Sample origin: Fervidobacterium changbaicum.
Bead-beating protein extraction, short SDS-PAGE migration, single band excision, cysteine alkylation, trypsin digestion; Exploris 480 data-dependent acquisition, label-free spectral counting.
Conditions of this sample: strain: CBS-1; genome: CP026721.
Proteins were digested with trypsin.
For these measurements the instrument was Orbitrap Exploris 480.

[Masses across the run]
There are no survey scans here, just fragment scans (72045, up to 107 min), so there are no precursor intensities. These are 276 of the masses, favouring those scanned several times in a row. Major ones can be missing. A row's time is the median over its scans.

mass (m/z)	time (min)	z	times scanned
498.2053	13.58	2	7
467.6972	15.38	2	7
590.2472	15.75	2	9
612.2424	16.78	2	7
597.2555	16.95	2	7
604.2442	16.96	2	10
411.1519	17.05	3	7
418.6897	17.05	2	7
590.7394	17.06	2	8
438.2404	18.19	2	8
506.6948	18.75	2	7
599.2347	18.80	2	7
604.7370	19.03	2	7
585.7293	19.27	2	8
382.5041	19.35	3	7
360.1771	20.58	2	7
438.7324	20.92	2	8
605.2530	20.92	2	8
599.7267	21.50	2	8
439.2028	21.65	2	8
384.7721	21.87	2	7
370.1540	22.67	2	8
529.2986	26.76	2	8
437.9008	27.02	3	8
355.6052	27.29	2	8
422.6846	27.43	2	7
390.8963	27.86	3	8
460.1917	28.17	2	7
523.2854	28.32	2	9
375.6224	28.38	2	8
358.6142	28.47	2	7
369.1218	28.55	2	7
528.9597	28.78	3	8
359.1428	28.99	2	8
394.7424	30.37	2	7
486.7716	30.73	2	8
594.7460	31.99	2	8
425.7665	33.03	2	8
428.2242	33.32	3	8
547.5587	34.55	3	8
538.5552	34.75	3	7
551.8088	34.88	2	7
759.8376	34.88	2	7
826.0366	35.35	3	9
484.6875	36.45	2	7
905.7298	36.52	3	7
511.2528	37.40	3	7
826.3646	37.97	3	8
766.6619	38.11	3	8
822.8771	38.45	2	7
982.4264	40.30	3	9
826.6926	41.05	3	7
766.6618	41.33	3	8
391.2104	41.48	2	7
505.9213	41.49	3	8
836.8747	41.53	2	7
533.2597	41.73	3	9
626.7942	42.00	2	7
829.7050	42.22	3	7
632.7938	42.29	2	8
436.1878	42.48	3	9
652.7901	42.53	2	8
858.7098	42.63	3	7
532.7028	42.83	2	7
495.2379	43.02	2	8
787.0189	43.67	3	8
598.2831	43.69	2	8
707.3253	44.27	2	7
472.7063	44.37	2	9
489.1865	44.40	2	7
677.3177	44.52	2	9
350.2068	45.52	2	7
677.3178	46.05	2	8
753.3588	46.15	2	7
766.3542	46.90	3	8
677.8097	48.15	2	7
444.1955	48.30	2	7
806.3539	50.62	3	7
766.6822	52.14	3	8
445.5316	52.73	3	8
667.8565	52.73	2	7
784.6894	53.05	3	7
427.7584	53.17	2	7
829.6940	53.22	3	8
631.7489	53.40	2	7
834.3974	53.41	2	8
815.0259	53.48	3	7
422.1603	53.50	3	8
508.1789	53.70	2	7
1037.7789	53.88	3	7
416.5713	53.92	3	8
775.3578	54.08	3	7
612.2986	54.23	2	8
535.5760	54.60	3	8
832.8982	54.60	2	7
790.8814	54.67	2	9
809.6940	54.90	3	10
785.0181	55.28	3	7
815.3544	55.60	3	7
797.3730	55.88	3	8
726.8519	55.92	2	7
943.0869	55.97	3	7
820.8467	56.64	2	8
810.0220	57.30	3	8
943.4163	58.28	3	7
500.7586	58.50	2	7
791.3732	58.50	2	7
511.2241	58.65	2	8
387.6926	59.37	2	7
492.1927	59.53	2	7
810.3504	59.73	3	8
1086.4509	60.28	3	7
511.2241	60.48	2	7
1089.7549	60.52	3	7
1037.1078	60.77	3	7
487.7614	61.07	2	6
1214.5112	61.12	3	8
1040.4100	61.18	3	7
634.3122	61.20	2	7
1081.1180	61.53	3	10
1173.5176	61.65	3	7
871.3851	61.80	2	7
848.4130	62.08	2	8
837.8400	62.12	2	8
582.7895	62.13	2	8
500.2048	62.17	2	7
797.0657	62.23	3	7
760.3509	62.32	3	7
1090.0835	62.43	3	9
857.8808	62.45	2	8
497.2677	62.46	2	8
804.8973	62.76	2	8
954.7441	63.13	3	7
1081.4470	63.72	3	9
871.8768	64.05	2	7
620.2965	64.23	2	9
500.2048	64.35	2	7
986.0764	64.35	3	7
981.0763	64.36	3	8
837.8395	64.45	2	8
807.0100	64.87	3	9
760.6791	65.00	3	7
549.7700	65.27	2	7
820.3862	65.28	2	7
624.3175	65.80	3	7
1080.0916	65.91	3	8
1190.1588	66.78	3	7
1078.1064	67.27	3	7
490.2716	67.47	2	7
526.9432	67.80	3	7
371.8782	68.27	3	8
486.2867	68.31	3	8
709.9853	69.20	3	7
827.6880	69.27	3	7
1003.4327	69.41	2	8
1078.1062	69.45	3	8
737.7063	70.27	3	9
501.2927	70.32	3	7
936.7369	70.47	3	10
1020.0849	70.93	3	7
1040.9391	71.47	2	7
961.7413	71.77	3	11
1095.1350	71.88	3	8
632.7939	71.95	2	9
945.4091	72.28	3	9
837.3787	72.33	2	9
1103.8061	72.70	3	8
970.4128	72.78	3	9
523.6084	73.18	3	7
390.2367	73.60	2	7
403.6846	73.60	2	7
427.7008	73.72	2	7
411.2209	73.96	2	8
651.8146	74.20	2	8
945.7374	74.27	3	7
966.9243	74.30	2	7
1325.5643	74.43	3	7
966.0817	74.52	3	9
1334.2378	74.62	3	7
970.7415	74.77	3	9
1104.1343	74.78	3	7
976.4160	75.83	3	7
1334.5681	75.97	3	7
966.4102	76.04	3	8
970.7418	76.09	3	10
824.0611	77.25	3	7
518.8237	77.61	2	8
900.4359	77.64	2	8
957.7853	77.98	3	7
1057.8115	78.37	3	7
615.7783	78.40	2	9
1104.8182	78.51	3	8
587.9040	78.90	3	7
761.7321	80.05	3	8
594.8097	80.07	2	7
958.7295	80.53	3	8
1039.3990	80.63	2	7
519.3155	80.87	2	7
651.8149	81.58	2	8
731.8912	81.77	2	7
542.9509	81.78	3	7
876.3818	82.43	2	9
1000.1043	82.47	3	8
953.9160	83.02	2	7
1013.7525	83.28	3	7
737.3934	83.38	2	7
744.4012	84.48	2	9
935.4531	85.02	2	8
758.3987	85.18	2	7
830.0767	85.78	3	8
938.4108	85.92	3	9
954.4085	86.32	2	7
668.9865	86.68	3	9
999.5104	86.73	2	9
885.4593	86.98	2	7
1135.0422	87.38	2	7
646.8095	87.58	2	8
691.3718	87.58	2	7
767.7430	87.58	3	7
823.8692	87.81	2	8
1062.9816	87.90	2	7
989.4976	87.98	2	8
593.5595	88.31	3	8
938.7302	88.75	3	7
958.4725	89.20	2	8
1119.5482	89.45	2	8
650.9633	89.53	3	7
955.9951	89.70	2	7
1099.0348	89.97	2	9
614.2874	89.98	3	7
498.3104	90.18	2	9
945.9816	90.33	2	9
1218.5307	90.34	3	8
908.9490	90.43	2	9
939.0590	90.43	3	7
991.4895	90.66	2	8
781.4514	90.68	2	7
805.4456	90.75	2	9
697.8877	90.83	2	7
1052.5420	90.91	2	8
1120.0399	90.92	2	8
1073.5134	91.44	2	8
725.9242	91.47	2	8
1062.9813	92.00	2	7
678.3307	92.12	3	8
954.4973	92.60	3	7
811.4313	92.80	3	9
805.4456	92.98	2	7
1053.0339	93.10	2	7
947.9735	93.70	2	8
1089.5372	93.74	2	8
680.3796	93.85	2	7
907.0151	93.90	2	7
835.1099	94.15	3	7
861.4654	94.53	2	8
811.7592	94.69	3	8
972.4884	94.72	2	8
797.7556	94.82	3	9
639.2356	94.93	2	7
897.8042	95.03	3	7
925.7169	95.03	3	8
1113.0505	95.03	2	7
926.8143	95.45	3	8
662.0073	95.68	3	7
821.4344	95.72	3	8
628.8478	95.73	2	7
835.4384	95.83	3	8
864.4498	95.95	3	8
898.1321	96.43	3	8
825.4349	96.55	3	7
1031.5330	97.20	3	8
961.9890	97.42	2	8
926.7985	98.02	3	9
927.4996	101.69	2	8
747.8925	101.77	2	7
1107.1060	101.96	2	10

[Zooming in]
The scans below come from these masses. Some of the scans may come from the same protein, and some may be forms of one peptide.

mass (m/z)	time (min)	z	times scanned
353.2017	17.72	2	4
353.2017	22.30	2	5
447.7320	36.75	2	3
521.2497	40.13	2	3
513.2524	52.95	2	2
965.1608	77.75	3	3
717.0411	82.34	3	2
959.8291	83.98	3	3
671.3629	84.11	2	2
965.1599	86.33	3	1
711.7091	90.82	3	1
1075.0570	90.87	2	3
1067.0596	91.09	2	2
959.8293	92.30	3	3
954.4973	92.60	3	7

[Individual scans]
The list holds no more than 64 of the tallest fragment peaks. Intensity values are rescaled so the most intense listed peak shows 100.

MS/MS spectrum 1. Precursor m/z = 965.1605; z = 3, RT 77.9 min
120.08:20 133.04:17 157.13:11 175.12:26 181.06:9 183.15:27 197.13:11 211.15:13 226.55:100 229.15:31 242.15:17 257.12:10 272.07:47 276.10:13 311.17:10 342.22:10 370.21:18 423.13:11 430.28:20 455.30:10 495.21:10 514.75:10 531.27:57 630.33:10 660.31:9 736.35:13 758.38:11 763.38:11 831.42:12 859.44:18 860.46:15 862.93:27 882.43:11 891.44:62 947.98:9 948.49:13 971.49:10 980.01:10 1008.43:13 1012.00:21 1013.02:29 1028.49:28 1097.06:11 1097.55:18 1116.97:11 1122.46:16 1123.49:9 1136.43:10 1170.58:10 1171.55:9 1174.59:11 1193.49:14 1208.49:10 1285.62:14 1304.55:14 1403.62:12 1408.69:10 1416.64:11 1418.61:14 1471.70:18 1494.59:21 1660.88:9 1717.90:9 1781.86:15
Assignments: y1 +R = 175.12; y4 +AIA = 430.28; y7 +AM[Oxidation]D = 763.38; y9 +AH = 971.49; y10 +G = 1028.49; y10++ = 514.75; y13 +GSI = 1285.62; y15 +GE = 1471.70; y15++ = 736.35; y18++ +PGV = 862.93; y19 +G = 1781.86; y19++ = 891.44; y20++ +I = 947.98; y22++ +GA = 1012.00; y24++ +GI = 1097.06; y25++ +M[Oxidation] = 1170.58; b3 +AIG = 242.15; b5 +AG = 370.21; b9 = 758.38; y3-NH3 = 342.22; y8-H2O = 882.43; y19-CH4SO++ = 859.44; y22-CH4SO++ = 980.01; a2 = 157.13; internal-AM[Oxidation]G = 276.10; internal-GPGV = 311.17; y20++ M+1 = 948.49
Candidate peptides:
1. AIGAGLAM[Oxidation]GIGAIGPGVGEGSIGAHAM[Oxidation]DAIAR (prob. 99%)
Source protein: ATP synthase subunit c (atpE, A0ABX5QTZ1)

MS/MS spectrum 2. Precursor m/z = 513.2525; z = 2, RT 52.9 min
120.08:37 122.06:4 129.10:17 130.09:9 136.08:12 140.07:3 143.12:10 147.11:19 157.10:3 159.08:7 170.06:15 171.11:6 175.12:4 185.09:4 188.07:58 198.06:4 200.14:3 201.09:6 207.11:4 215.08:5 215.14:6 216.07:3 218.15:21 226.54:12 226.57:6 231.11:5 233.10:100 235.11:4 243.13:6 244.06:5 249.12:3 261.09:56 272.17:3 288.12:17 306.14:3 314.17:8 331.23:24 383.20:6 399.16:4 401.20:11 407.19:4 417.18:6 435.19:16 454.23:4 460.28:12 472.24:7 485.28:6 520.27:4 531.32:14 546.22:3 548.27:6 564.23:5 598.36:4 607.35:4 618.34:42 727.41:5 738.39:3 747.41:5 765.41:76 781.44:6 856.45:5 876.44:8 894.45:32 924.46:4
Assignments: y1 +K = 147.11; y2 +A = 218.15; y3 +L = 331.23; y4 +E = 460.28; y5 +A = 531.32; y6 +S = 618.34; y7 +F = 765.41; y8 +E = 894.45; b2 +ME = 261.09; y1-H2O = 129.10; y1-NH3 = 130.09; y2-H2O = 200.14; y8-H2O = 876.44; a2 = 233.10; internal-SA = 159.08; internal-AE = 201.09; internal-FS-CO = 207.11; internal-EL-CO = 215.14; internal-FS = 235.11; internal-EL = 243.13; internal-SAE = 288.12; internal-FSA = 306.14; internal-AEL = 314.17; internal-SAEL = 401.20; internal-EFSA = 435.19; imm(F) = 120.08
Candidate peptides:
1. MEFSAELAK (prob. 99%)
Source protein: ATP synthase subunit c (atpE, A0ABX5QTZ1)
Probably co-isolated: GLEEIVNPR/2 at m/z 513.78, with b2 = 171.11; y1 = 175.12; y2 = 272.17; y4 = 485.28; y5 = 598.36; y6 = 727.41; y7 = 856.45

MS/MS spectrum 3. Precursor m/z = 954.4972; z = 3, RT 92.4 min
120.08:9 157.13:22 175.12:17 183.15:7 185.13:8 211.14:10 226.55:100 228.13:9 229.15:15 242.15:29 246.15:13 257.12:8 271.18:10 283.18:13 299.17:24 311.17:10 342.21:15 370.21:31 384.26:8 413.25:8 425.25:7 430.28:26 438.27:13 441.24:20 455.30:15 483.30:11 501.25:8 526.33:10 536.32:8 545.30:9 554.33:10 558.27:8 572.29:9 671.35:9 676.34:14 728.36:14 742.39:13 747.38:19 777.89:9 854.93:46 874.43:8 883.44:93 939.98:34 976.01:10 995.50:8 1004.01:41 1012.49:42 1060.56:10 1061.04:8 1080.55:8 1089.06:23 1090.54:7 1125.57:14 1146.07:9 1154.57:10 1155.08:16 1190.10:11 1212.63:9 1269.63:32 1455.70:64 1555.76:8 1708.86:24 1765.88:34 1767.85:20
Relative to scan 1, this peptide measures about 31.99 Da lighter. Recurring here: that scan's b3, b5, y1 and y4. Shifted by that mass, divided by the ion's charge: scan 1's y25++ to 1154.57.
Assignments: y1 +R = 175.12; y2 +A = 246.15; y4 +AI = 430.28; y5 +D = 545.30; y6 +M = 676.34; y7 +A = 747.38; y10 +GAH = 1012.49; y11 +I = 1125.57; y12 +S = 1212.63; y13 +G = 1269.63; y15 +GE = 1455.70; y15++ = 728.36; y16++ +V = 777.89; y18 +PG = 1708.86; y18++ = 854.93; y19 +G = 1765.88; y19++ = 883.44; y20++ +I = 939.98; y22++ +GA = 1004.01; y23++ +I = 1060.56; y24++ +G = 1089.06; y25++ +M = 1154.57; y26++ +A = 1190.10; b2 +AI = 185.13; b3 +G = 242.15; b5 +AG = 370.21; b6 +L = 483.30; b7 +A = 554.33; b9 +MG = 742.39; y3-NH3 = 342.21; y4-NH3 = 413.25; y19-H2O++ = 874.43; y22-NH3++ = 995.50; y24-NH3++ = 1080.55; y25-NH3++ = 1146.07; b7-H2O = 536.32; a2 = 157.13; a6 = 455.30; a7 = 526.33; internal-GIG = 228.13; internal-IGAG = 299.17; internal-GPGV = 311.17; y25++ M+1 = 1155.08
Candidate peptides:
1. AIGAGLAMGIGAIGPGVGEGSIGAHAMDAIAR (prob. 99%)
Source protein: ATP synthase subunit c (atpE, A0ABX5QTZ1)

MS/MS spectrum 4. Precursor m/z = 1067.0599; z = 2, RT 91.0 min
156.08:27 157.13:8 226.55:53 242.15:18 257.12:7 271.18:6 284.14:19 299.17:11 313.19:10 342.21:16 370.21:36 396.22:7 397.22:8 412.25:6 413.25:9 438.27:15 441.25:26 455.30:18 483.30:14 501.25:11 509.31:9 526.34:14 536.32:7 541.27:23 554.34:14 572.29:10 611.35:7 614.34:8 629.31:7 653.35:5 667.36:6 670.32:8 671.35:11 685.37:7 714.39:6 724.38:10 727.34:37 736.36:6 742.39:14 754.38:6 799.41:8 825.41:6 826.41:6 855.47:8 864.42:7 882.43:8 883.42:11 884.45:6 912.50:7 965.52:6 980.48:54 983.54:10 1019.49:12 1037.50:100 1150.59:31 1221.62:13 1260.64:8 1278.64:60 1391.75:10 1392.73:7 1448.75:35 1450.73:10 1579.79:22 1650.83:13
Relative to scan 3, the neutral mass is about 728.36 Da lighter. The peaks in common include that scan's b3, b5, b6 and b9. Moved by the same mass: that scan's y13 to 541.27 (y6 here), y15 to 727.34 (y8 here), y18 to 980.48 (y11 here), y19 to 1037.50 (y12 here).
Assignments: y1 +H = 156.08; y3 +GA = 284.14; y4 +I = 397.22; y6 +GS = 541.27; y7 +E = 670.32; y8 +G = 727.34; y9 +V = 826.41; y10 +G = 883.42; y11 +P = 980.48; y12 +G = 1037.50; y13 +I = 1150.59; y14 +A = 1221.62; y15 +G = 1278.64; y17 +GI = 1448.75; y18 +M = 1579.79; y19 +A = 1650.83; b3 +AIG = 242.15; b4 +A = 313.19; b5 +G = 370.21; b6 +L = 483.30; b8 +AM = 685.37; b9 +G = 742.39; b10 +I = 855.47; b11 +G = 912.50; b12 +A = 983.54; y12-H2O = 1019.49; y15-H2O = 1260.64; b7-H2O = 536.32; b8-H2O = 667.36; b9-H2O = 724.38; b12-H2O = 965.52; a2 = 157.13; a5 = 342.21; a6 = 455.30; a9 = 714.39; internal-IGAG = 299.17
Candidate peptides:
1. AIGAGLAMGIGAIGPGVGEGSIGAH (prob. 99%)
Source protein: ATP synthase subunit c (atpE, A0ABX5QTZ1)

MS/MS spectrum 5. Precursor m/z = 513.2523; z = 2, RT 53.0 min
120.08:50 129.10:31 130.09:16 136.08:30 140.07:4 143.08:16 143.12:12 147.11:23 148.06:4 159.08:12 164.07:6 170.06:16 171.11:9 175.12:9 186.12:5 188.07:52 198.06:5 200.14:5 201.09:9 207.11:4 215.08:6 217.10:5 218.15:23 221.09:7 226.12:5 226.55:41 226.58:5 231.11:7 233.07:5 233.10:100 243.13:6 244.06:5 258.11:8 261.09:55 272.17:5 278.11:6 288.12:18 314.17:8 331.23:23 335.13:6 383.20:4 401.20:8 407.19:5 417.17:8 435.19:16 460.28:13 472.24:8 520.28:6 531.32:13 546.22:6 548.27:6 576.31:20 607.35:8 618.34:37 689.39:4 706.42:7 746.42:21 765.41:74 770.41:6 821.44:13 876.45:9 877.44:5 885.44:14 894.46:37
Same precursor as scan 2 and at about the same time. The peaks in common include that scan's y1, y2, y3, y4, y5, y6, y7 and y8.
Assignments: y1 +K = 147.11; y2 +A = 218.15; y3 +L = 331.23; y4 +E = 460.28; y5 +A = 531.32; y6 +S = 618.34; y7 +F = 765.41; y8 +E = 894.46; b2 +ME = 261.09; y1-H2O = 129.10; y1-NH3 = 130.09; y2-H2O = 200.14; y8-H2O = 876.45; y8-NH3 = 877.44; a2 = 233.10; internal-SA = 159.08; internal-AE = 201.09; internal-EL = 243.13; internal-SAE = 288.12; internal-AEL = 314.17; internal-SAEL = 401.20; internal-EFSA = 435.19; imm(F) = 120.08
Candidate peptides:
1. MEFSAELAK (prob. 99%)
Source protein: ATP synthase subunit c (atpE, A0ABX5QTZ1)

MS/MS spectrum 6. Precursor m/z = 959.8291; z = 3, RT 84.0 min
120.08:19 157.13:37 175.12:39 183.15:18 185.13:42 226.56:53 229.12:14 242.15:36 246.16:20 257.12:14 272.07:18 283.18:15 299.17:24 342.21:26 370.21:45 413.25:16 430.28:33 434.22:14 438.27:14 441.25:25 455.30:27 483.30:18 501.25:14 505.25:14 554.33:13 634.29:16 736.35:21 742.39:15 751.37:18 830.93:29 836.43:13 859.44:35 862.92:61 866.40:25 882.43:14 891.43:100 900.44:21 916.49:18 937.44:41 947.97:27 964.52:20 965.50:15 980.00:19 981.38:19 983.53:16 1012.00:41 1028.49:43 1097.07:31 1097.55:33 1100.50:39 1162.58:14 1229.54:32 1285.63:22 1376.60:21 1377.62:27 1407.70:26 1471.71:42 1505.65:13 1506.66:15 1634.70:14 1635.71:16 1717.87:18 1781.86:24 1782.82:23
Against scan 1, this peptide measures about 15.99 Da lighter. Shared peaks include that scan's y15, y15++, y18++, y19, y19++, y20++, y22++ and y24++. Moved by the same mass, divided by the ion's charge: that scan's b9 to 742.39, y25++ to 1162.58.
Assignments: y1 +R = 175.12; y2 +A = 246.16; y4 +AI = 430.28; y8 = 900.44; y10 +GA = 1028.49; y13 +GSI = 1285.63; y15 +GE = 1471.71; y15++ = 736.35; y18++ +PGV = 862.92; y19 +G = 1781.86; y19++ = 891.43; y20++ +I = 947.97; y22++ +GA = 1012.00; y24++ +GI = 1097.07; y25++ +M = 1162.58; b2 +AI = 185.13; b3 +G = 242.15; b5 +AG = 370.21; b7 +LA = 554.33; b9 +MG = 742.39; b12 +IGA = 983.53; y3-NH3 = 342.21; y4-NH3 = 413.25; y8-CH4SO = 836.43; y8-H2O = 882.43; y15-CH4SO = 1407.70; y18-CH4SO++ = 830.93; y19-CH4SO = 1717.87; y19-CH4SO++ = 859.44; y22-CH4SO++ = 980.00; a2 = 157.13; internal-IGAG = 299.17
Candidate peptides:
1. AIGAGLAMGIGAIGPGVGEGSIGAHAM[Oxidation]DAIAR (prob. 99%)
Source protein: ATP synthase subunit c (atpE, A0ABX5QTZ1)

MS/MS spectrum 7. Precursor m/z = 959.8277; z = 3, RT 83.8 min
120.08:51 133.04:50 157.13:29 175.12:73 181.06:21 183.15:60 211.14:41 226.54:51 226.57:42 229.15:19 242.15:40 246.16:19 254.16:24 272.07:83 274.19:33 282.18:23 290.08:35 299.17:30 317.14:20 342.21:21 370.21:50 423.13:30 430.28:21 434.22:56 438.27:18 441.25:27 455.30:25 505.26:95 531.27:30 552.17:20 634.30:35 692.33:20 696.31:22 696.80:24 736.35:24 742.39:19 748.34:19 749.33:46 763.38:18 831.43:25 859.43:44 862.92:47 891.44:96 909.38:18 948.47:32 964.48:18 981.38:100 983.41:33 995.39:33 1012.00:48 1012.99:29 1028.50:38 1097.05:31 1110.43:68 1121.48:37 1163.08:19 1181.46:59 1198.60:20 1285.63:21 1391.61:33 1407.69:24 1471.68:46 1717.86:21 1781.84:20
The same precursor as scan 6 and at about the same time. Shared peaks include scan 6's y13, y15, y15++, y18++, y19, y19++, y22++ and y24++.
Assignments: y1 +R = 175.12; y2 +A = 246.16; y4 +AI = 430.28; y6 +M[Oxidation]D = 692.33; y7 +A = 763.38; y10 +GAH = 1028.50; y13 +GSI = 1285.63; y15 +GE = 1471.68; y15++ = 736.35; y18++ +PGV = 862.92; y19 +G = 1781.84; y19++ = 891.44; y22++ +GAI = 1012.00; y24++ +GI = 1097.05; b3 +AIG = 242.15; b5 +AG = 370.21; b9 = 742.39; y3-NH3 = 342.21; y15-CH4SO = 1407.69; y19-CH4SO = 1717.86; y19-CH4SO++ = 859.43; a2 = 157.13; internal-IGAG = 299.17
Candidate peptides:
1. AIGAGLAMGIGAIGPGVGEGSIGAHAM[Oxidation]DAIAR (prob. 90%)
Source protein: ATP synthase subunit c (atpE, A0ABX5QTZ1)

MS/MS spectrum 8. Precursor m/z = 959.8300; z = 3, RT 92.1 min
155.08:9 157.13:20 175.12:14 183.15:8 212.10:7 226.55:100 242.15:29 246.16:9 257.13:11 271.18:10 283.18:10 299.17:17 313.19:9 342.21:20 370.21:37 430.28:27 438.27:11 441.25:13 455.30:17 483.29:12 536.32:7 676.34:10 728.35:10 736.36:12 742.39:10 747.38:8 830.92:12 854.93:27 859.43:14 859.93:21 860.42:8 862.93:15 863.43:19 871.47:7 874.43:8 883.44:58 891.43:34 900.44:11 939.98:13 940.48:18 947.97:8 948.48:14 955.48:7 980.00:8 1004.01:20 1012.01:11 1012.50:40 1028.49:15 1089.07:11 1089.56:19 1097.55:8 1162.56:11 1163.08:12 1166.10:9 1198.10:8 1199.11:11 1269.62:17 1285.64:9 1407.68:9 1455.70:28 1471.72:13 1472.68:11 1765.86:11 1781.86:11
The same precursor as scan 6, but 8 min later. A modification may sit on another residue here, which would move the fragments between the two sites. The peaks in common include that scan's b3, b5, y1, y2, y4 and y25++.
Assignments: y1 +R = 175.12; y2 +A = 246.16; y4 +AI = 430.28; y6 +MD = 676.34; y7 +A = 747.38; y9 +AH = 955.48; y10 +G = 1012.50; y13 +GSI = 1269.62; y15 +GE = 1455.70; y15++ = 728.35; y18++ +PGV = 854.93; y19 +G = 1765.86; y19++ = 883.44; y20++ +I = 939.98; y22++ +GA = 1004.01; y24++ +GI = 1089.07; y25++ +M[Oxidation] = 1162.56; y26++ +A = 1198.10; b3 +AIG = 242.15; b4 +A = 313.19; b5 +G = 370.21; b6 +L = 483.29; b10 = 871.47; y3-NH3 = 342.21; y19-H2O++ = 874.43; y26-CH4SO++ = 1166.10; b7-H2O = 536.32; a2 = 157.13; a6 = 455.30; internal-GP = 155.08; internal-GPG = 212.10; internal-IGAG = 299.17; y20++ M+1 = 940.48
Candidate peptides:
1. AIGAGLAM[Oxidation]GIGAIGPGVGEGSIGAHAMDAIAR (prob. 99%)
Source protein: ATP synthase subunit c (atpE, A0ABX5QTZ1)

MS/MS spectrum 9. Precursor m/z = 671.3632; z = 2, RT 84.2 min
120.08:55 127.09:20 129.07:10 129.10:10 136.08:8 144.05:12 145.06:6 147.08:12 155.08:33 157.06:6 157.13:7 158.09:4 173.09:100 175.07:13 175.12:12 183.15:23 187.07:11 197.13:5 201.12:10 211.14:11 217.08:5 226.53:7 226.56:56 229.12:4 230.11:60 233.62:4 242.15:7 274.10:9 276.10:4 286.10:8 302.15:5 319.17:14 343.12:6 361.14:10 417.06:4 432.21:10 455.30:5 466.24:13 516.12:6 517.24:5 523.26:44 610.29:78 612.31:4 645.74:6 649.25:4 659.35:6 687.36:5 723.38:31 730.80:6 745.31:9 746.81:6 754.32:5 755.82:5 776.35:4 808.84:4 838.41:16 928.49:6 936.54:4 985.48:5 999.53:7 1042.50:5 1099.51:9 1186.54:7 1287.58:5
Assignments: y2 +PG = 173.09; y3 +G = 230.11; b3 +AIG = 242.15; b11 = 928.49; b12 +A = 999.53; y2-H2O = 155.08; a2 = 157.13; internal-AM[Oxidation]G = 276.10
Candidate peptides:
1. AIGAGLAM[Oxidation]GIGAIGPG (prob. 50%)
2. AIGAGLAM[Oxidation]GLGAIGPG (prob. 25%)
3. other (prob. 25%)
Mass alone cannot separate the I and L versions.
Source protein: ATP synthase subunit c (atpE, A0ABX5QTZ1), if the peptide is right

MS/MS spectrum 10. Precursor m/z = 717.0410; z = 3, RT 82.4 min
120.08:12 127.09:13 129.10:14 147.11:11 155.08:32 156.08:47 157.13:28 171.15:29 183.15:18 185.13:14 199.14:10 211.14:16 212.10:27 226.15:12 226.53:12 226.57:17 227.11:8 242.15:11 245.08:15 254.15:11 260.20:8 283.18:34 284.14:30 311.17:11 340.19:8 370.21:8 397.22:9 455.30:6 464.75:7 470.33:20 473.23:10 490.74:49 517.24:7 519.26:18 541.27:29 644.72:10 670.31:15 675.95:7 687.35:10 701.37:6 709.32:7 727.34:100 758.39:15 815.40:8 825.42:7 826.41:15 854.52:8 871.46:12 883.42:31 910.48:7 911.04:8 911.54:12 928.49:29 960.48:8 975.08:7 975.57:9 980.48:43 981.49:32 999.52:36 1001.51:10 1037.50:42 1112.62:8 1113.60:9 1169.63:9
Compared with scan 4, this peptide measures about 16.00 Da heavier. The peaks in common include scan 4's y4, y6, y7, y8, y9, y10, y11 and y12. Moved by the same mass: scan 4's b8 to 701.37, b9 to 758.39, b11 to 928.49, b12 to 999.52.
Assignments: y1 +H = 156.08; y2 +A = 227.11; y3 +G = 284.14; y4 +I = 397.22; y6 +GS = 541.27; y7 +E = 670.31; y8 +G = 727.34; y9 +V = 826.41; y10 +G = 883.42; y11 +P = 980.48; y11++ = 490.74; y12 +G = 1037.50; y12++ = 519.26; b2 +AI = 185.13; b3 +G = 242.15; b5 +AG = 370.21; b8 +LAM[Oxidation] = 701.37; b9 +G = 758.39; b11 +IG = 928.49; b12 +A = 999.52; b13 +I = 1112.62; b14 +G = 1169.63; y8-H2O = 709.32; b11-H2O = 910.48; a2 = 157.13; internal-GP-CO = 127.09; internal-GP = 155.08; internal-GPG = 212.10; internal-PGV = 254.15; internal-GPGV = 311.17
Candidate peptides:
1. AIGAGLAM[Oxidation]GIGAIGPGVGEGSIGAH (prob. 99%)
Source protein: ATP synthase subunit c (atpE, A0ABX5QTZ1)

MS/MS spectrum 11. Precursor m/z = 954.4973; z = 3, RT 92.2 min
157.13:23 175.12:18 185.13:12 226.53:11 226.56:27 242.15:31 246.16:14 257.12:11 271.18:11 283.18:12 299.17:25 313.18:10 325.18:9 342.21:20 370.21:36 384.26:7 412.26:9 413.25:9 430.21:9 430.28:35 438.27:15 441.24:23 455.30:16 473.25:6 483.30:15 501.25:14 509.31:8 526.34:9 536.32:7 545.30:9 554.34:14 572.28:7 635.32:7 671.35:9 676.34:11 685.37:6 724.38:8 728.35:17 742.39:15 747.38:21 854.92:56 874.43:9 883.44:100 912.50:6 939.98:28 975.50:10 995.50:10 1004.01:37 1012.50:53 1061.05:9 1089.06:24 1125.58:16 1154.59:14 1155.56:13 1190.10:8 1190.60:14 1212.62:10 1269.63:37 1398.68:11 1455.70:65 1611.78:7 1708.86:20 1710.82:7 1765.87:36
Same precursor as scan 3 and at about the same time. The peaks in common include that scan's y18++, y19, y19++, y20++, y22++, y24++, y25++ and y26++.
Assignments: y1 +R = 175.12; y2 +A = 246.16; y4 +AI = 430.28; y5 +D = 545.30; y6 +M = 676.34; y7 +A = 747.38; y10 +GAH = 1012.50; y11 +I = 1125.58; y12 +S = 1212.62; y13 +G = 1269.63; y13++ = 635.32; y14 +E = 1398.68; y15 +G = 1455.70; y15++ = 728.35; y17 +GV = 1611.78; y18 +P = 1708.86; y18++ = 854.92; y19 +G = 1765.87; y19++ = 883.44; y20++ +I = 939.98; y21++ +A = 975.50; y22++ +G = 1004.01; y24++ +GI = 1089.06; y25++ +M = 1154.59; y26++ +A = 1190.10; b2 +AI = 185.13; b3 +G = 242.15; b4 +A = 313.18; b5 +G = 370.21; b6 +L = 483.30; b7 +A = 554.34; b8 +M = 685.37; b9 +G = 742.39; b11 +IG = 912.50; y3-NH3 = 342.21; y4-NH3 = 413.25; y19-H2O++ = 874.43; y22-NH3++ = 995.50; b7-H2O = 536.32; b9-H2O = 724.38; a2 = 157.13; a6 = 455.30; a7 = 526.34; internal-IGAG = 299.17; internal-IGPG = 325.18; y26++ M+1 = 1190.60
Candidate peptides:
1. AIGAGLAMGIGAIGPGVGEGSIGAHAMDAIAR (prob. 99%)
Source protein: ATP synthase subunit c (atpE, A0ABX5QTZ1)

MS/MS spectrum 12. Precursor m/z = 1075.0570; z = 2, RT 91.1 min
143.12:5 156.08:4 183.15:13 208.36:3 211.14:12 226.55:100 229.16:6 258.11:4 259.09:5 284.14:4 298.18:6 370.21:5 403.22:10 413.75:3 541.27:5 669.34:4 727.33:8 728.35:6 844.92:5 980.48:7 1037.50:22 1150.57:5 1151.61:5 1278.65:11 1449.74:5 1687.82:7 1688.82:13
Same neutral mass as scan 10, at another charge, but 9 min later. Recurring here: scan 10's b5, y1, y3, y6, y8, y11 and y12.
Assignments: y1 +H = 156.08; y3 +GA = 284.14; y6 +GSI = 541.27; y8 +GE = 727.33; y11 +PGV = 980.48; y12 +G = 1037.50; y13 +I = 1150.57; y15 +GA = 1278.65; b5 = 370.21; b14-H2O = 1151.61
Candidate peptides:
1. AIGAGLAM[Oxidation]GIGAIGPGVGEGSIGAH (prob. 90%)
Source protein: ATP synthase subunit c (atpE, A0ABX5QTZ1)

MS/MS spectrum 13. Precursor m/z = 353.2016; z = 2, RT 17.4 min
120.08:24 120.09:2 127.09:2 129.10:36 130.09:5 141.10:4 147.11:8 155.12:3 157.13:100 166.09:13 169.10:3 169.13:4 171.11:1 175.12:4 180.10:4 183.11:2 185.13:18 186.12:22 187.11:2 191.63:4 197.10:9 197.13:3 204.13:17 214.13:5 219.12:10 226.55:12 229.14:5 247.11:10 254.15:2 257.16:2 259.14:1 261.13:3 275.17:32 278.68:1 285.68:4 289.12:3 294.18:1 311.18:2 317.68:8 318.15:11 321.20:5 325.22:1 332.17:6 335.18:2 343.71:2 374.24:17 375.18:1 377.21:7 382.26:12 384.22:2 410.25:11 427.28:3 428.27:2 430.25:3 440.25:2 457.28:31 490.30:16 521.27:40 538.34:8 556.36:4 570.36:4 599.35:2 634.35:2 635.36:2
Assignments: y1 +K = 147.11; y2 +G = 204.13; y3 +A = 275.17; y4 +V = 374.24; y5 +M[Oxidation] = 521.27; y6++ +I = 317.68; b2 +AI = 185.13; b3 +M[Oxidation] = 332.17; y1-H2O = 129.10; y1-NH3 = 130.09; y2-H2O = 186.12; y2-NH3 = 187.11; y3-H2O = 257.16; y5-CH4SO = 457.28; y6-CH4SO = 570.36; y6-CH4SO++ = 285.68; a2 = 157.13; precursor-CH4SO++ = 321.20; internal-VA = 171.11; internal-M[Oxidation]V-CO = 219.12; internal-M[Oxidation]V = 247.11; internal-IM[Oxidation] = 261.13; internal-M[Oxidation]VA = 318.15
Candidate peptides:
1. AIM[Oxidation]VAGK (prob. 99%)
Source protein: ATP synthase subunit c (atpE, A0ABX5QTZ1)

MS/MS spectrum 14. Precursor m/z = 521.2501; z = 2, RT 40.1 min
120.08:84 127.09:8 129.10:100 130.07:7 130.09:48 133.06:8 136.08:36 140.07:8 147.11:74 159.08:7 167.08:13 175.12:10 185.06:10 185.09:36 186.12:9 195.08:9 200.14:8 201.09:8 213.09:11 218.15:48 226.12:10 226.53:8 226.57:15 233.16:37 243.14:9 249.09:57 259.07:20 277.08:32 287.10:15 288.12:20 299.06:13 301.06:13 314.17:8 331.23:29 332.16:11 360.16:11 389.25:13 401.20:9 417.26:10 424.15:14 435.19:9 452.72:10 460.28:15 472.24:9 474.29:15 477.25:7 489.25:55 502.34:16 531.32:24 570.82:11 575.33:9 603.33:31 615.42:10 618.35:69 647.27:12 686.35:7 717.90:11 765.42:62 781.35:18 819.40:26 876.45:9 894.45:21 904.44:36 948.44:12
Against scan 2, this peptide measures about 16.00 Da heavier. The peaks in common include scan 2's y1, y2, y3, y4, y5, y6, y7 and y8. Moved by the same mass: scan 2's b2 to 277.08.
Assignments: y1 +K = 147.11; y2 +A = 218.15; y3 +L = 331.23; y4 +E = 460.28; y5 +A = 531.32; y6 +S = 618.35; y7 +F = 765.42; y8 +E = 894.45; b2 +M[Oxidation]E = 277.08; b3 +F = 424.15; y1-H2O = 129.10; y1-NH3 = 130.09; y2-H2O = 200.14; y8-H2O = 876.45; b2-CH4SO = 213.09; b2-H2O = 259.07; b3-CH4SO = 360.16; b6-CH4SO = 647.27; a2 = 249.09; precursor-CH4SO++ = 489.25; internal-SA = 159.08; internal-AE = 201.09; internal-SAE = 288.12; internal-AEL = 314.17; internal-SAEL = 401.20; internal-EFSA = 435.19; imm(F) = 120.08
Candidate peptides:
1. M[Oxidation]EFSAELAK (prob. 99%)
Source protein: ATP synthase subunit c (atpE, A0ABX5QTZ1)
Probably co-isolated: RIFGETDELINKK/3 at m/z 521.62, with y3 = 389.25; b3 = 417.26; b4 = 474.29; y4 = 502.34; b5 = 603.33; y5 = 615.42; b7 = 819.40; b8 = 948.44

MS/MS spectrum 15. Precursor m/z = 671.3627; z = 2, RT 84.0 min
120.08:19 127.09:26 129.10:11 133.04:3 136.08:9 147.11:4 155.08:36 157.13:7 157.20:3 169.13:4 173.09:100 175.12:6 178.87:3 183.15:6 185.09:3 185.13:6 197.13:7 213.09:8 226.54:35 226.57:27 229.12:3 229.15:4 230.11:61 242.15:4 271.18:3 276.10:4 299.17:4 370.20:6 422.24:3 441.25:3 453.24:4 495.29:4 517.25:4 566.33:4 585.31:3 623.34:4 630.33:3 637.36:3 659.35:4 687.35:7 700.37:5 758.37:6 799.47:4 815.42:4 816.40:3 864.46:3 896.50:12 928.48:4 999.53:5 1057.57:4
Relative to scan 12, the neutral mass is about 807.39 Da lighter. Shared peaks include scan 12's b5. Shifted by that mass: that scan's y11 to 173.09 (y2 here), y12 to 230.11 (y3 here).
Assignments: y2 +PG = 173.09; y3 +G = 230.11; b2 +AI = 185.13; b3 +G = 242.15; b5 +AG = 370.20; b12 = 999.53; y2-H2O = 155.08; a2 = 157.13; internal-AM[Oxidation]G = 276.10; internal-IGAG = 299.17
Candidate peptides:
1. AIGAGLAM[Oxidation]GIGAIGPG (prob. 65%)
2. AIGAGLAM[Oxidation]GLGAIGPG (prob. 35%)
Mass alone cannot separate the I and L versions.
Source protein: ATP synthase subunit c (atpE, A0ABX5QTZ1)

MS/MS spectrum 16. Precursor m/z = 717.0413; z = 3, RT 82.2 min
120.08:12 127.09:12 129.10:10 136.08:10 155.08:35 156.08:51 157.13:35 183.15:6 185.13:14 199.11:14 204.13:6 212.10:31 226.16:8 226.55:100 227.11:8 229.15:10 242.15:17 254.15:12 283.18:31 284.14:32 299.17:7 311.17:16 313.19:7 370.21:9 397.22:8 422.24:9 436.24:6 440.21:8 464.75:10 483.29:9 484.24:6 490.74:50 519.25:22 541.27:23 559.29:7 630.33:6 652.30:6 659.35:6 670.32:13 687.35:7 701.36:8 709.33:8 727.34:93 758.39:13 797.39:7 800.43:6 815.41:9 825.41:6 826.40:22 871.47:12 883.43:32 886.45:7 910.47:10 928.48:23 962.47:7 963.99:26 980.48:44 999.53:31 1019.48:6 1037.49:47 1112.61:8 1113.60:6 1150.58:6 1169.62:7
Same precursor as scan 10 and at about the same time. Shared peaks include scan 10's y7, y8, y9, y10, y11, y11++, y12 and y12++.
Assignments: y1 +H = 156.08; y3 +GA = 284.14; y4 +I = 397.22; y5 +S = 484.24; y6 +G = 541.27; y7 +E = 670.32; y8 +G = 727.34; y9 +V = 826.40; y10 +G = 883.43; y11 +P = 980.48; y11++ = 490.74; y12 +G = 1037.49; y12++ = 519.25; y13 +I = 1150.58; b2 +AI = 185.13; b3 +G = 242.15; b4 +A = 313.19; b5 +G = 370.21; b6 +L = 483.29; b8 +AM[Oxidation] = 701.36; b9 +G = 758.39; b10 +I = 871.47; b11 +G = 928.48; b12 +A = 999.53; b13 +I = 1112.61; b14 +G = 1169.62; y7-H2O = 652.30; y8-H2O = 709.33; y11-H2O = 962.47; y12-H2O = 1019.48; y16-H2O++ = 687.35; b11-H2O = 910.47; a2 = 157.13; internal-GP-CO = 127.09; internal-GP = 155.08; internal-GPG = 212.10; internal-PGV = 254.15; internal-IGAG = 299.17; internal-GPGV = 311.17; internal-PGVGE = 440.21
Candidate peptides:
1. AIGAGLAM[Oxidation]GIGAIGPGVGEGSIGAH (prob. 99%)
Source protein: ATP synthase subunit c (atpE, A0ABX5QTZ1)

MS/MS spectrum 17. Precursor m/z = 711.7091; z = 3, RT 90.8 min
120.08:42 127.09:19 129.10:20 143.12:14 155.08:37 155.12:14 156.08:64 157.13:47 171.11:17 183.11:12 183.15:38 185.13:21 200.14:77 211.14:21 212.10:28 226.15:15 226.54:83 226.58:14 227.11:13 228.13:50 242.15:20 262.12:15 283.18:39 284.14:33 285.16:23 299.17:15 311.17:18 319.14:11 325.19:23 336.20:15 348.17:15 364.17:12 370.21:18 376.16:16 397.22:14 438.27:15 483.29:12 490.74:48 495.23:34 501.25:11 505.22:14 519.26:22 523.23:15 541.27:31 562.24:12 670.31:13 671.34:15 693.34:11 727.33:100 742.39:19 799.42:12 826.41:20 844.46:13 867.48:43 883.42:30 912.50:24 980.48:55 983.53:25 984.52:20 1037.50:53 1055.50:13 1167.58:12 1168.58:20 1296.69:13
The same neutral mass as scan 4, in a different charge state and at about the same time. The peaks in common include scan 4's y4, y6, y7, y8, y9, y10, y11 and y12.
Assignments: y1 +H = 156.08; y2 +A = 227.11; y3 +G = 284.14; y4 +I = 397.22; y6 +GS = 541.27; y7 +E = 670.31; y8 +G = 727.33; y9 +V = 826.41; y10 +G = 883.42; y11 +P = 980.48; y11++ = 490.74; y12 +G = 1037.50; y12++ = 519.26; b2 +AI = 185.13; b3 +G = 242.15; b5 +AG = 370.21; b6 +L = 483.29; b9 +AMG = 742.39; b11 +IG = 912.50; b12 +A = 983.53; a2 = 157.13; internal-GP-CO = 127.09; internal-IG-CO = 143.12; internal-GP = 155.08; internal-IG = 171.11; internal-GPG = 212.10; internal-GIG = 228.13; internal-IGAG = 299.17; internal-GPGV = 311.17; internal-IGPG = 325.19
Candidate peptides:
1. AIGAGLAMGIGAIGPGVGEGSIGAH (prob. 99%)
Source protein: ATP synthase subunit c (atpE, A0ABX5QTZ1)

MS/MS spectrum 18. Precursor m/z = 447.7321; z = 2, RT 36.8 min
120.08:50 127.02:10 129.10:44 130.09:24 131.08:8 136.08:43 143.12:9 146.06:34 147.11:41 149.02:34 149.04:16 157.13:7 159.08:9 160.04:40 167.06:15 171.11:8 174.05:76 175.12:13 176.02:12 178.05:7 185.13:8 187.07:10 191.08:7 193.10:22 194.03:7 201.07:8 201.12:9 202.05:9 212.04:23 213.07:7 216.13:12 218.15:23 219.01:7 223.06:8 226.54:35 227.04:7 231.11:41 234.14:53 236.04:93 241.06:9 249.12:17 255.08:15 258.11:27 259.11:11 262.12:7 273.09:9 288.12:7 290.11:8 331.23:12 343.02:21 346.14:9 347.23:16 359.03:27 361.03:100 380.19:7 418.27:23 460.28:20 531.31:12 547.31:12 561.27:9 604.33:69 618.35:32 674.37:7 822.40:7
Compared with scan 5, this peptide measures about 131.04 Da lighter. Shared peaks include scan 5's y1, y2, y3, y4, y5 and y6.
Assignments: y1 +K = 147.11; y2 +A = 218.15; y3 +L = 331.23; y4 +E = 460.28; y5 +A = 531.31; y6 +S = 618.35; y1-H2O = 129.10; y1-NH3 = 130.09; y2-NH3 = 201.12; b2-H2O = 259.11; b3-H2O = 346.14; a2 = 249.12; imm(F) = 120.08
Candidate peptides:
1. EFSAELAK (prob. 98%)
Source protein: ATP synthase subunit c (atpE, A0ABX5QTZ1)

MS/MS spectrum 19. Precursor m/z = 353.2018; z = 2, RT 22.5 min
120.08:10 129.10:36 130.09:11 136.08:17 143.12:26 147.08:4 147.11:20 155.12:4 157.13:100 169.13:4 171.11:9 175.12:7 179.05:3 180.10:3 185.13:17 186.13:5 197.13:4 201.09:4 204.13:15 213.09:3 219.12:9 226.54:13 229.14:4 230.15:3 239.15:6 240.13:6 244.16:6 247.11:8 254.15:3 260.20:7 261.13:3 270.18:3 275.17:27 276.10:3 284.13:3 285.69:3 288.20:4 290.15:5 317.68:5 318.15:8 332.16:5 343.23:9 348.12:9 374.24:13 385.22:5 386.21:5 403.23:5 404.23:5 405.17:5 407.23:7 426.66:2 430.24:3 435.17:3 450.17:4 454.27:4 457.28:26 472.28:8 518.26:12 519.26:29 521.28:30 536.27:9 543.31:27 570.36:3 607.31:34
The same precursor as scan 13, but 5 min later. Shared peaks include scan 13's b2, b3, y1, y2, y3, y4, y5 and y6++.
Assignments: y1 +K = 147.11; y2 +G = 204.13; y3 +A = 275.17; y4 +V = 374.24; y5 +M[Oxidation] = 521.28; y6++ +I = 317.68; b2 +AI = 185.13; b3 +M[Oxidation] = 332.16; y1-H2O = 129.10; y1-NH3 = 130.09; y5-CH4SO = 457.28; y6-CH4SO = 570.36; y6-CH4SO++ = 285.69; a2 = 157.13; internal-M[Oxidation]VA = 318.15
Candidate peptides:
1. AIM[Oxidation]VAGK (prob. 99%)
Source protein: ATP synthase subunit c (atpE, A0ABX5QTZ1)

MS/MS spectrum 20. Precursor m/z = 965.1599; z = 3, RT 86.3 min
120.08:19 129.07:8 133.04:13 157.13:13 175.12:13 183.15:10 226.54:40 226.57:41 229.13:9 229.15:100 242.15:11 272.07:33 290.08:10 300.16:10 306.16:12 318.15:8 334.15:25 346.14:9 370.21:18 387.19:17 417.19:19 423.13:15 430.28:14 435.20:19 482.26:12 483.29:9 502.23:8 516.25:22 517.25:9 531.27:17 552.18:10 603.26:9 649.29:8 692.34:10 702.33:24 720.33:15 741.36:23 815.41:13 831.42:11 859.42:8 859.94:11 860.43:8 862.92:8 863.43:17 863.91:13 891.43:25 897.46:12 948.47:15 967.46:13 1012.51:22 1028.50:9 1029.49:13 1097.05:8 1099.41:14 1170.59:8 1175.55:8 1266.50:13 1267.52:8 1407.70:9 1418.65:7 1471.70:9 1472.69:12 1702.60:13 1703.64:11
The same precursor as scan 1, but 8 min later. Recurring here: scan 1's y1, y4, y10, y15, y18++, y19++, y24++ and y25++.
Assignments: y1 +R = 175.12; y4 +AIA = 430.28; y6 +M[Oxidation]D = 692.34; y10 = 1028.50; y15 = 1471.70; y18++ +PGV = 862.92; y19++ +G = 891.43; y24++ = 1097.05; y25++ +M[Oxidation] = 1170.59; b3 +AIG = 242.15; b5 +AG = 370.21; b6 +L = 483.29; y2-NH3 = 229.13; y15-CH4SO = 1407.70; a2 = 157.13; y15 M+1 = 1472.69
Candidate peptides:
1. AIGAGLAM[Oxidation]GIGAIGPGVGEGSIGAHAM[Oxidation]DAIAR (prob. 90%)
Source protein: ATP synthase subunit c (atpE, A0ABX5QTZ1)

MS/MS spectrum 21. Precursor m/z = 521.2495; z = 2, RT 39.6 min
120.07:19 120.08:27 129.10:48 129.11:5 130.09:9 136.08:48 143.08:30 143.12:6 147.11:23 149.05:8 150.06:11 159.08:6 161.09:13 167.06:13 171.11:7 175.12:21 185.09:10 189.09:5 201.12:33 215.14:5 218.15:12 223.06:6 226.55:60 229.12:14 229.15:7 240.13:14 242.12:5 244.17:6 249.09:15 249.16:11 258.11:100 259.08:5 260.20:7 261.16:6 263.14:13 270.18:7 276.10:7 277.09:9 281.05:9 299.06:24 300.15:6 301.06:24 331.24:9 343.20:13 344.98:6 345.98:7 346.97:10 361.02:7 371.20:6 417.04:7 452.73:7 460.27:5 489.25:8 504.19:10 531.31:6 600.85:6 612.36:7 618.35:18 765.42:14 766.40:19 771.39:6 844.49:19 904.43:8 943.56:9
Same precursor as scan 14. Recurring here: that scan's b2, y1, y2, y3, y4, y5, y6 and y7.
Assignments: y1 +K = 147.11; y2 +A = 218.15; y3 +L = 331.24; y4 +E = 460.27; y5 +A = 531.31; y6 +S = 618.35; y7 +F = 765.42; b2 +M[Oxidation]E = 277.09; y1-H2O = 129.10; y1-NH3 = 130.09; y2-NH3 = 201.12; b2-H2O = 259.08; a2 = 249.09; precursor-CH4SO++ = 489.25; imm(F) = 120.08
Candidate peptides:
1. M[Oxidation]EFSAELAK (prob. 99%)
Source protein: ATP synthase subunit c (atpE, A0ABX5QTZ1)

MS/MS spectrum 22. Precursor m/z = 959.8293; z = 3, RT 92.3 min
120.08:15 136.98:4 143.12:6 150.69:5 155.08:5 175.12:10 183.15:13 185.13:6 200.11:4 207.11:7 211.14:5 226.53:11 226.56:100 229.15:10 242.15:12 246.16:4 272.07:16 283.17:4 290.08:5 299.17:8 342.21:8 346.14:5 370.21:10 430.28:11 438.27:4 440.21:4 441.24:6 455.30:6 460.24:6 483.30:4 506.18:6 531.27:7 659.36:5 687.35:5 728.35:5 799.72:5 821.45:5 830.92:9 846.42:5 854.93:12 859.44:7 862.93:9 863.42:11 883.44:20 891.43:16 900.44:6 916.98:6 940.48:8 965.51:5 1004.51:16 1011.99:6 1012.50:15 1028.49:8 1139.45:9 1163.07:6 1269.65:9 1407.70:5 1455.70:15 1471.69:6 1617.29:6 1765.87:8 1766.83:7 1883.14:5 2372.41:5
The same precursor as scan 6, but 8 min later. A modification may sit on another residue here, which would move the fragments between the two sites. The peaks in common include that scan's b2, b3, b5, y1, y2 and y4.
Assignments: y1 +R = 175.12; y2 +A = 246.16; y4 +AI = 430.28; y10 = 1012.50; y13 +GSI = 1269.65; y15 +GE = 1455.70; y15++ = 728.35; y18++ +PGV = 854.93; y19 +G = 1765.87; y19++ = 883.44; b2 +AI = 185.13; b3 +G = 242.15; b5 +AG = 370.21; b6 +L = 483.30; y3-NH3 = 342.21; y18-NH3++ = 846.42; a6 = 455.30; internal-IGAG = 299.17
Candidate peptides:
1. AIGAGLAM[Oxidation]GIGAIGPGVGEGSIGAHAMDAIAR (prob. 85%)
2. other (prob. 15%)
Source protein: ATP synthase subunit c (atpE, A0ABX5QTZ1)

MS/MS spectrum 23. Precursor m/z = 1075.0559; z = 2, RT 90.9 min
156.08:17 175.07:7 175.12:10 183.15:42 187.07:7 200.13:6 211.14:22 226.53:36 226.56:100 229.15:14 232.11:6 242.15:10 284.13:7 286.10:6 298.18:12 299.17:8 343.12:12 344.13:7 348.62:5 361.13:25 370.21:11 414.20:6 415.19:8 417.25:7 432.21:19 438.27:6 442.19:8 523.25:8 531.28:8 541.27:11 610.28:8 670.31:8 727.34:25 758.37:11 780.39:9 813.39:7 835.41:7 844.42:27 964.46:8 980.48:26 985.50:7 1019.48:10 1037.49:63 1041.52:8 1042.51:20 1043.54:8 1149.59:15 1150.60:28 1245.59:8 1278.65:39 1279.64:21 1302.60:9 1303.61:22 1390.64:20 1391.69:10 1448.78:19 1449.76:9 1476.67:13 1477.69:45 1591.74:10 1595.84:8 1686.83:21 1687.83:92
The same precursor as scan 12 and at about the same time. Recurring here: that scan's b5, y1, y3, y6, y8, y11, y12 and y15.
Assignments: y1 +H = 156.08; y3 +GA = 284.13; y6 +GSI = 541.27; y7 +E = 670.31; y8 +G = 727.34; y11 +PGV = 980.48; y12 +G = 1037.49; y13 +I = 1150.60; y15 +GA = 1278.65; y17 +GI = 1448.78; b3 +AIG = 242.15; b5 +AG = 370.21; b9 = 758.37; y12-H2O = 1019.48; internal-IGAG = 299.17
Candidate peptides:
1. AIGAGLAM[Oxidation]GIGAIGPGVGEGSIGAH (prob. 99%)
Source protein: ATP synthase subunit c (atpE, A0ABX5QTZ1)

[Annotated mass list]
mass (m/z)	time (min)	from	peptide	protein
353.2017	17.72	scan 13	AIM[Oxidation]VAGK	atpE
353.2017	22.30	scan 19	AIM[Oxidation]VAGK	atpE
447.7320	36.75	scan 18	EFSAELAK	atpE
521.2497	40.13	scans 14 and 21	M[Oxidation]EFSAELAK	atpE
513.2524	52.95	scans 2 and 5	MEFSAELAK	atpE
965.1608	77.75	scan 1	AIGAGLAM[Oxidation]GIGAIGPGVGEGSIGAHAM[Oxidation]DAIAR	atpE
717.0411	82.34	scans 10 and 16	AIGAGLAM[Oxidation]GIGAIGPGVGEGSIGAH	atpE
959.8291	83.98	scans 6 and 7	AIGAGLAMGIGAIGPGVGEGSIGAHAM[Oxidation]DAIAR	atpE
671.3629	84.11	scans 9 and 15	AIGAGLAM[Oxidation]GIGAIGPG (I or L uncertain)	atpE
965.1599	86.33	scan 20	AIGAGLAM[Oxidation]GIGAIGPGVGEGSIGAHAM[Oxidation]DAIAR	atpE
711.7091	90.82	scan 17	AIGAGLAMGIGAIGPGVGEGSIGAH	atpE
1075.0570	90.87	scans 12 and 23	AIGAGLAM[Oxidation]GIGAIGPGVGEGSIGAH	atpE
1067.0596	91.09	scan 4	AIGAGLAMGIGAIGPGVGEGSIGAH	atpE
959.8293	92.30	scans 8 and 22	AIGAGLAM[Oxidation]GIGAIGPGVGEGSIGAHAMDAIAR	atpE
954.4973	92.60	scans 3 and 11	AIGAGLAMGIGAIGPGVGEGSIGAHAMDAIAR	atpE

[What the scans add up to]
- Scans 1, 2, 3, 4, 5, 6, 7, 8, 10, 11, 12, 13, 14, 15, 16, 17, 18, 19, 20, 21, 22 and 23: 6 peptides of ATP synthase subunit c (atpE, A0ABX5QTZ1). These scans cover residues 1-48 of its 85 residues. Scan 9 may belong here too.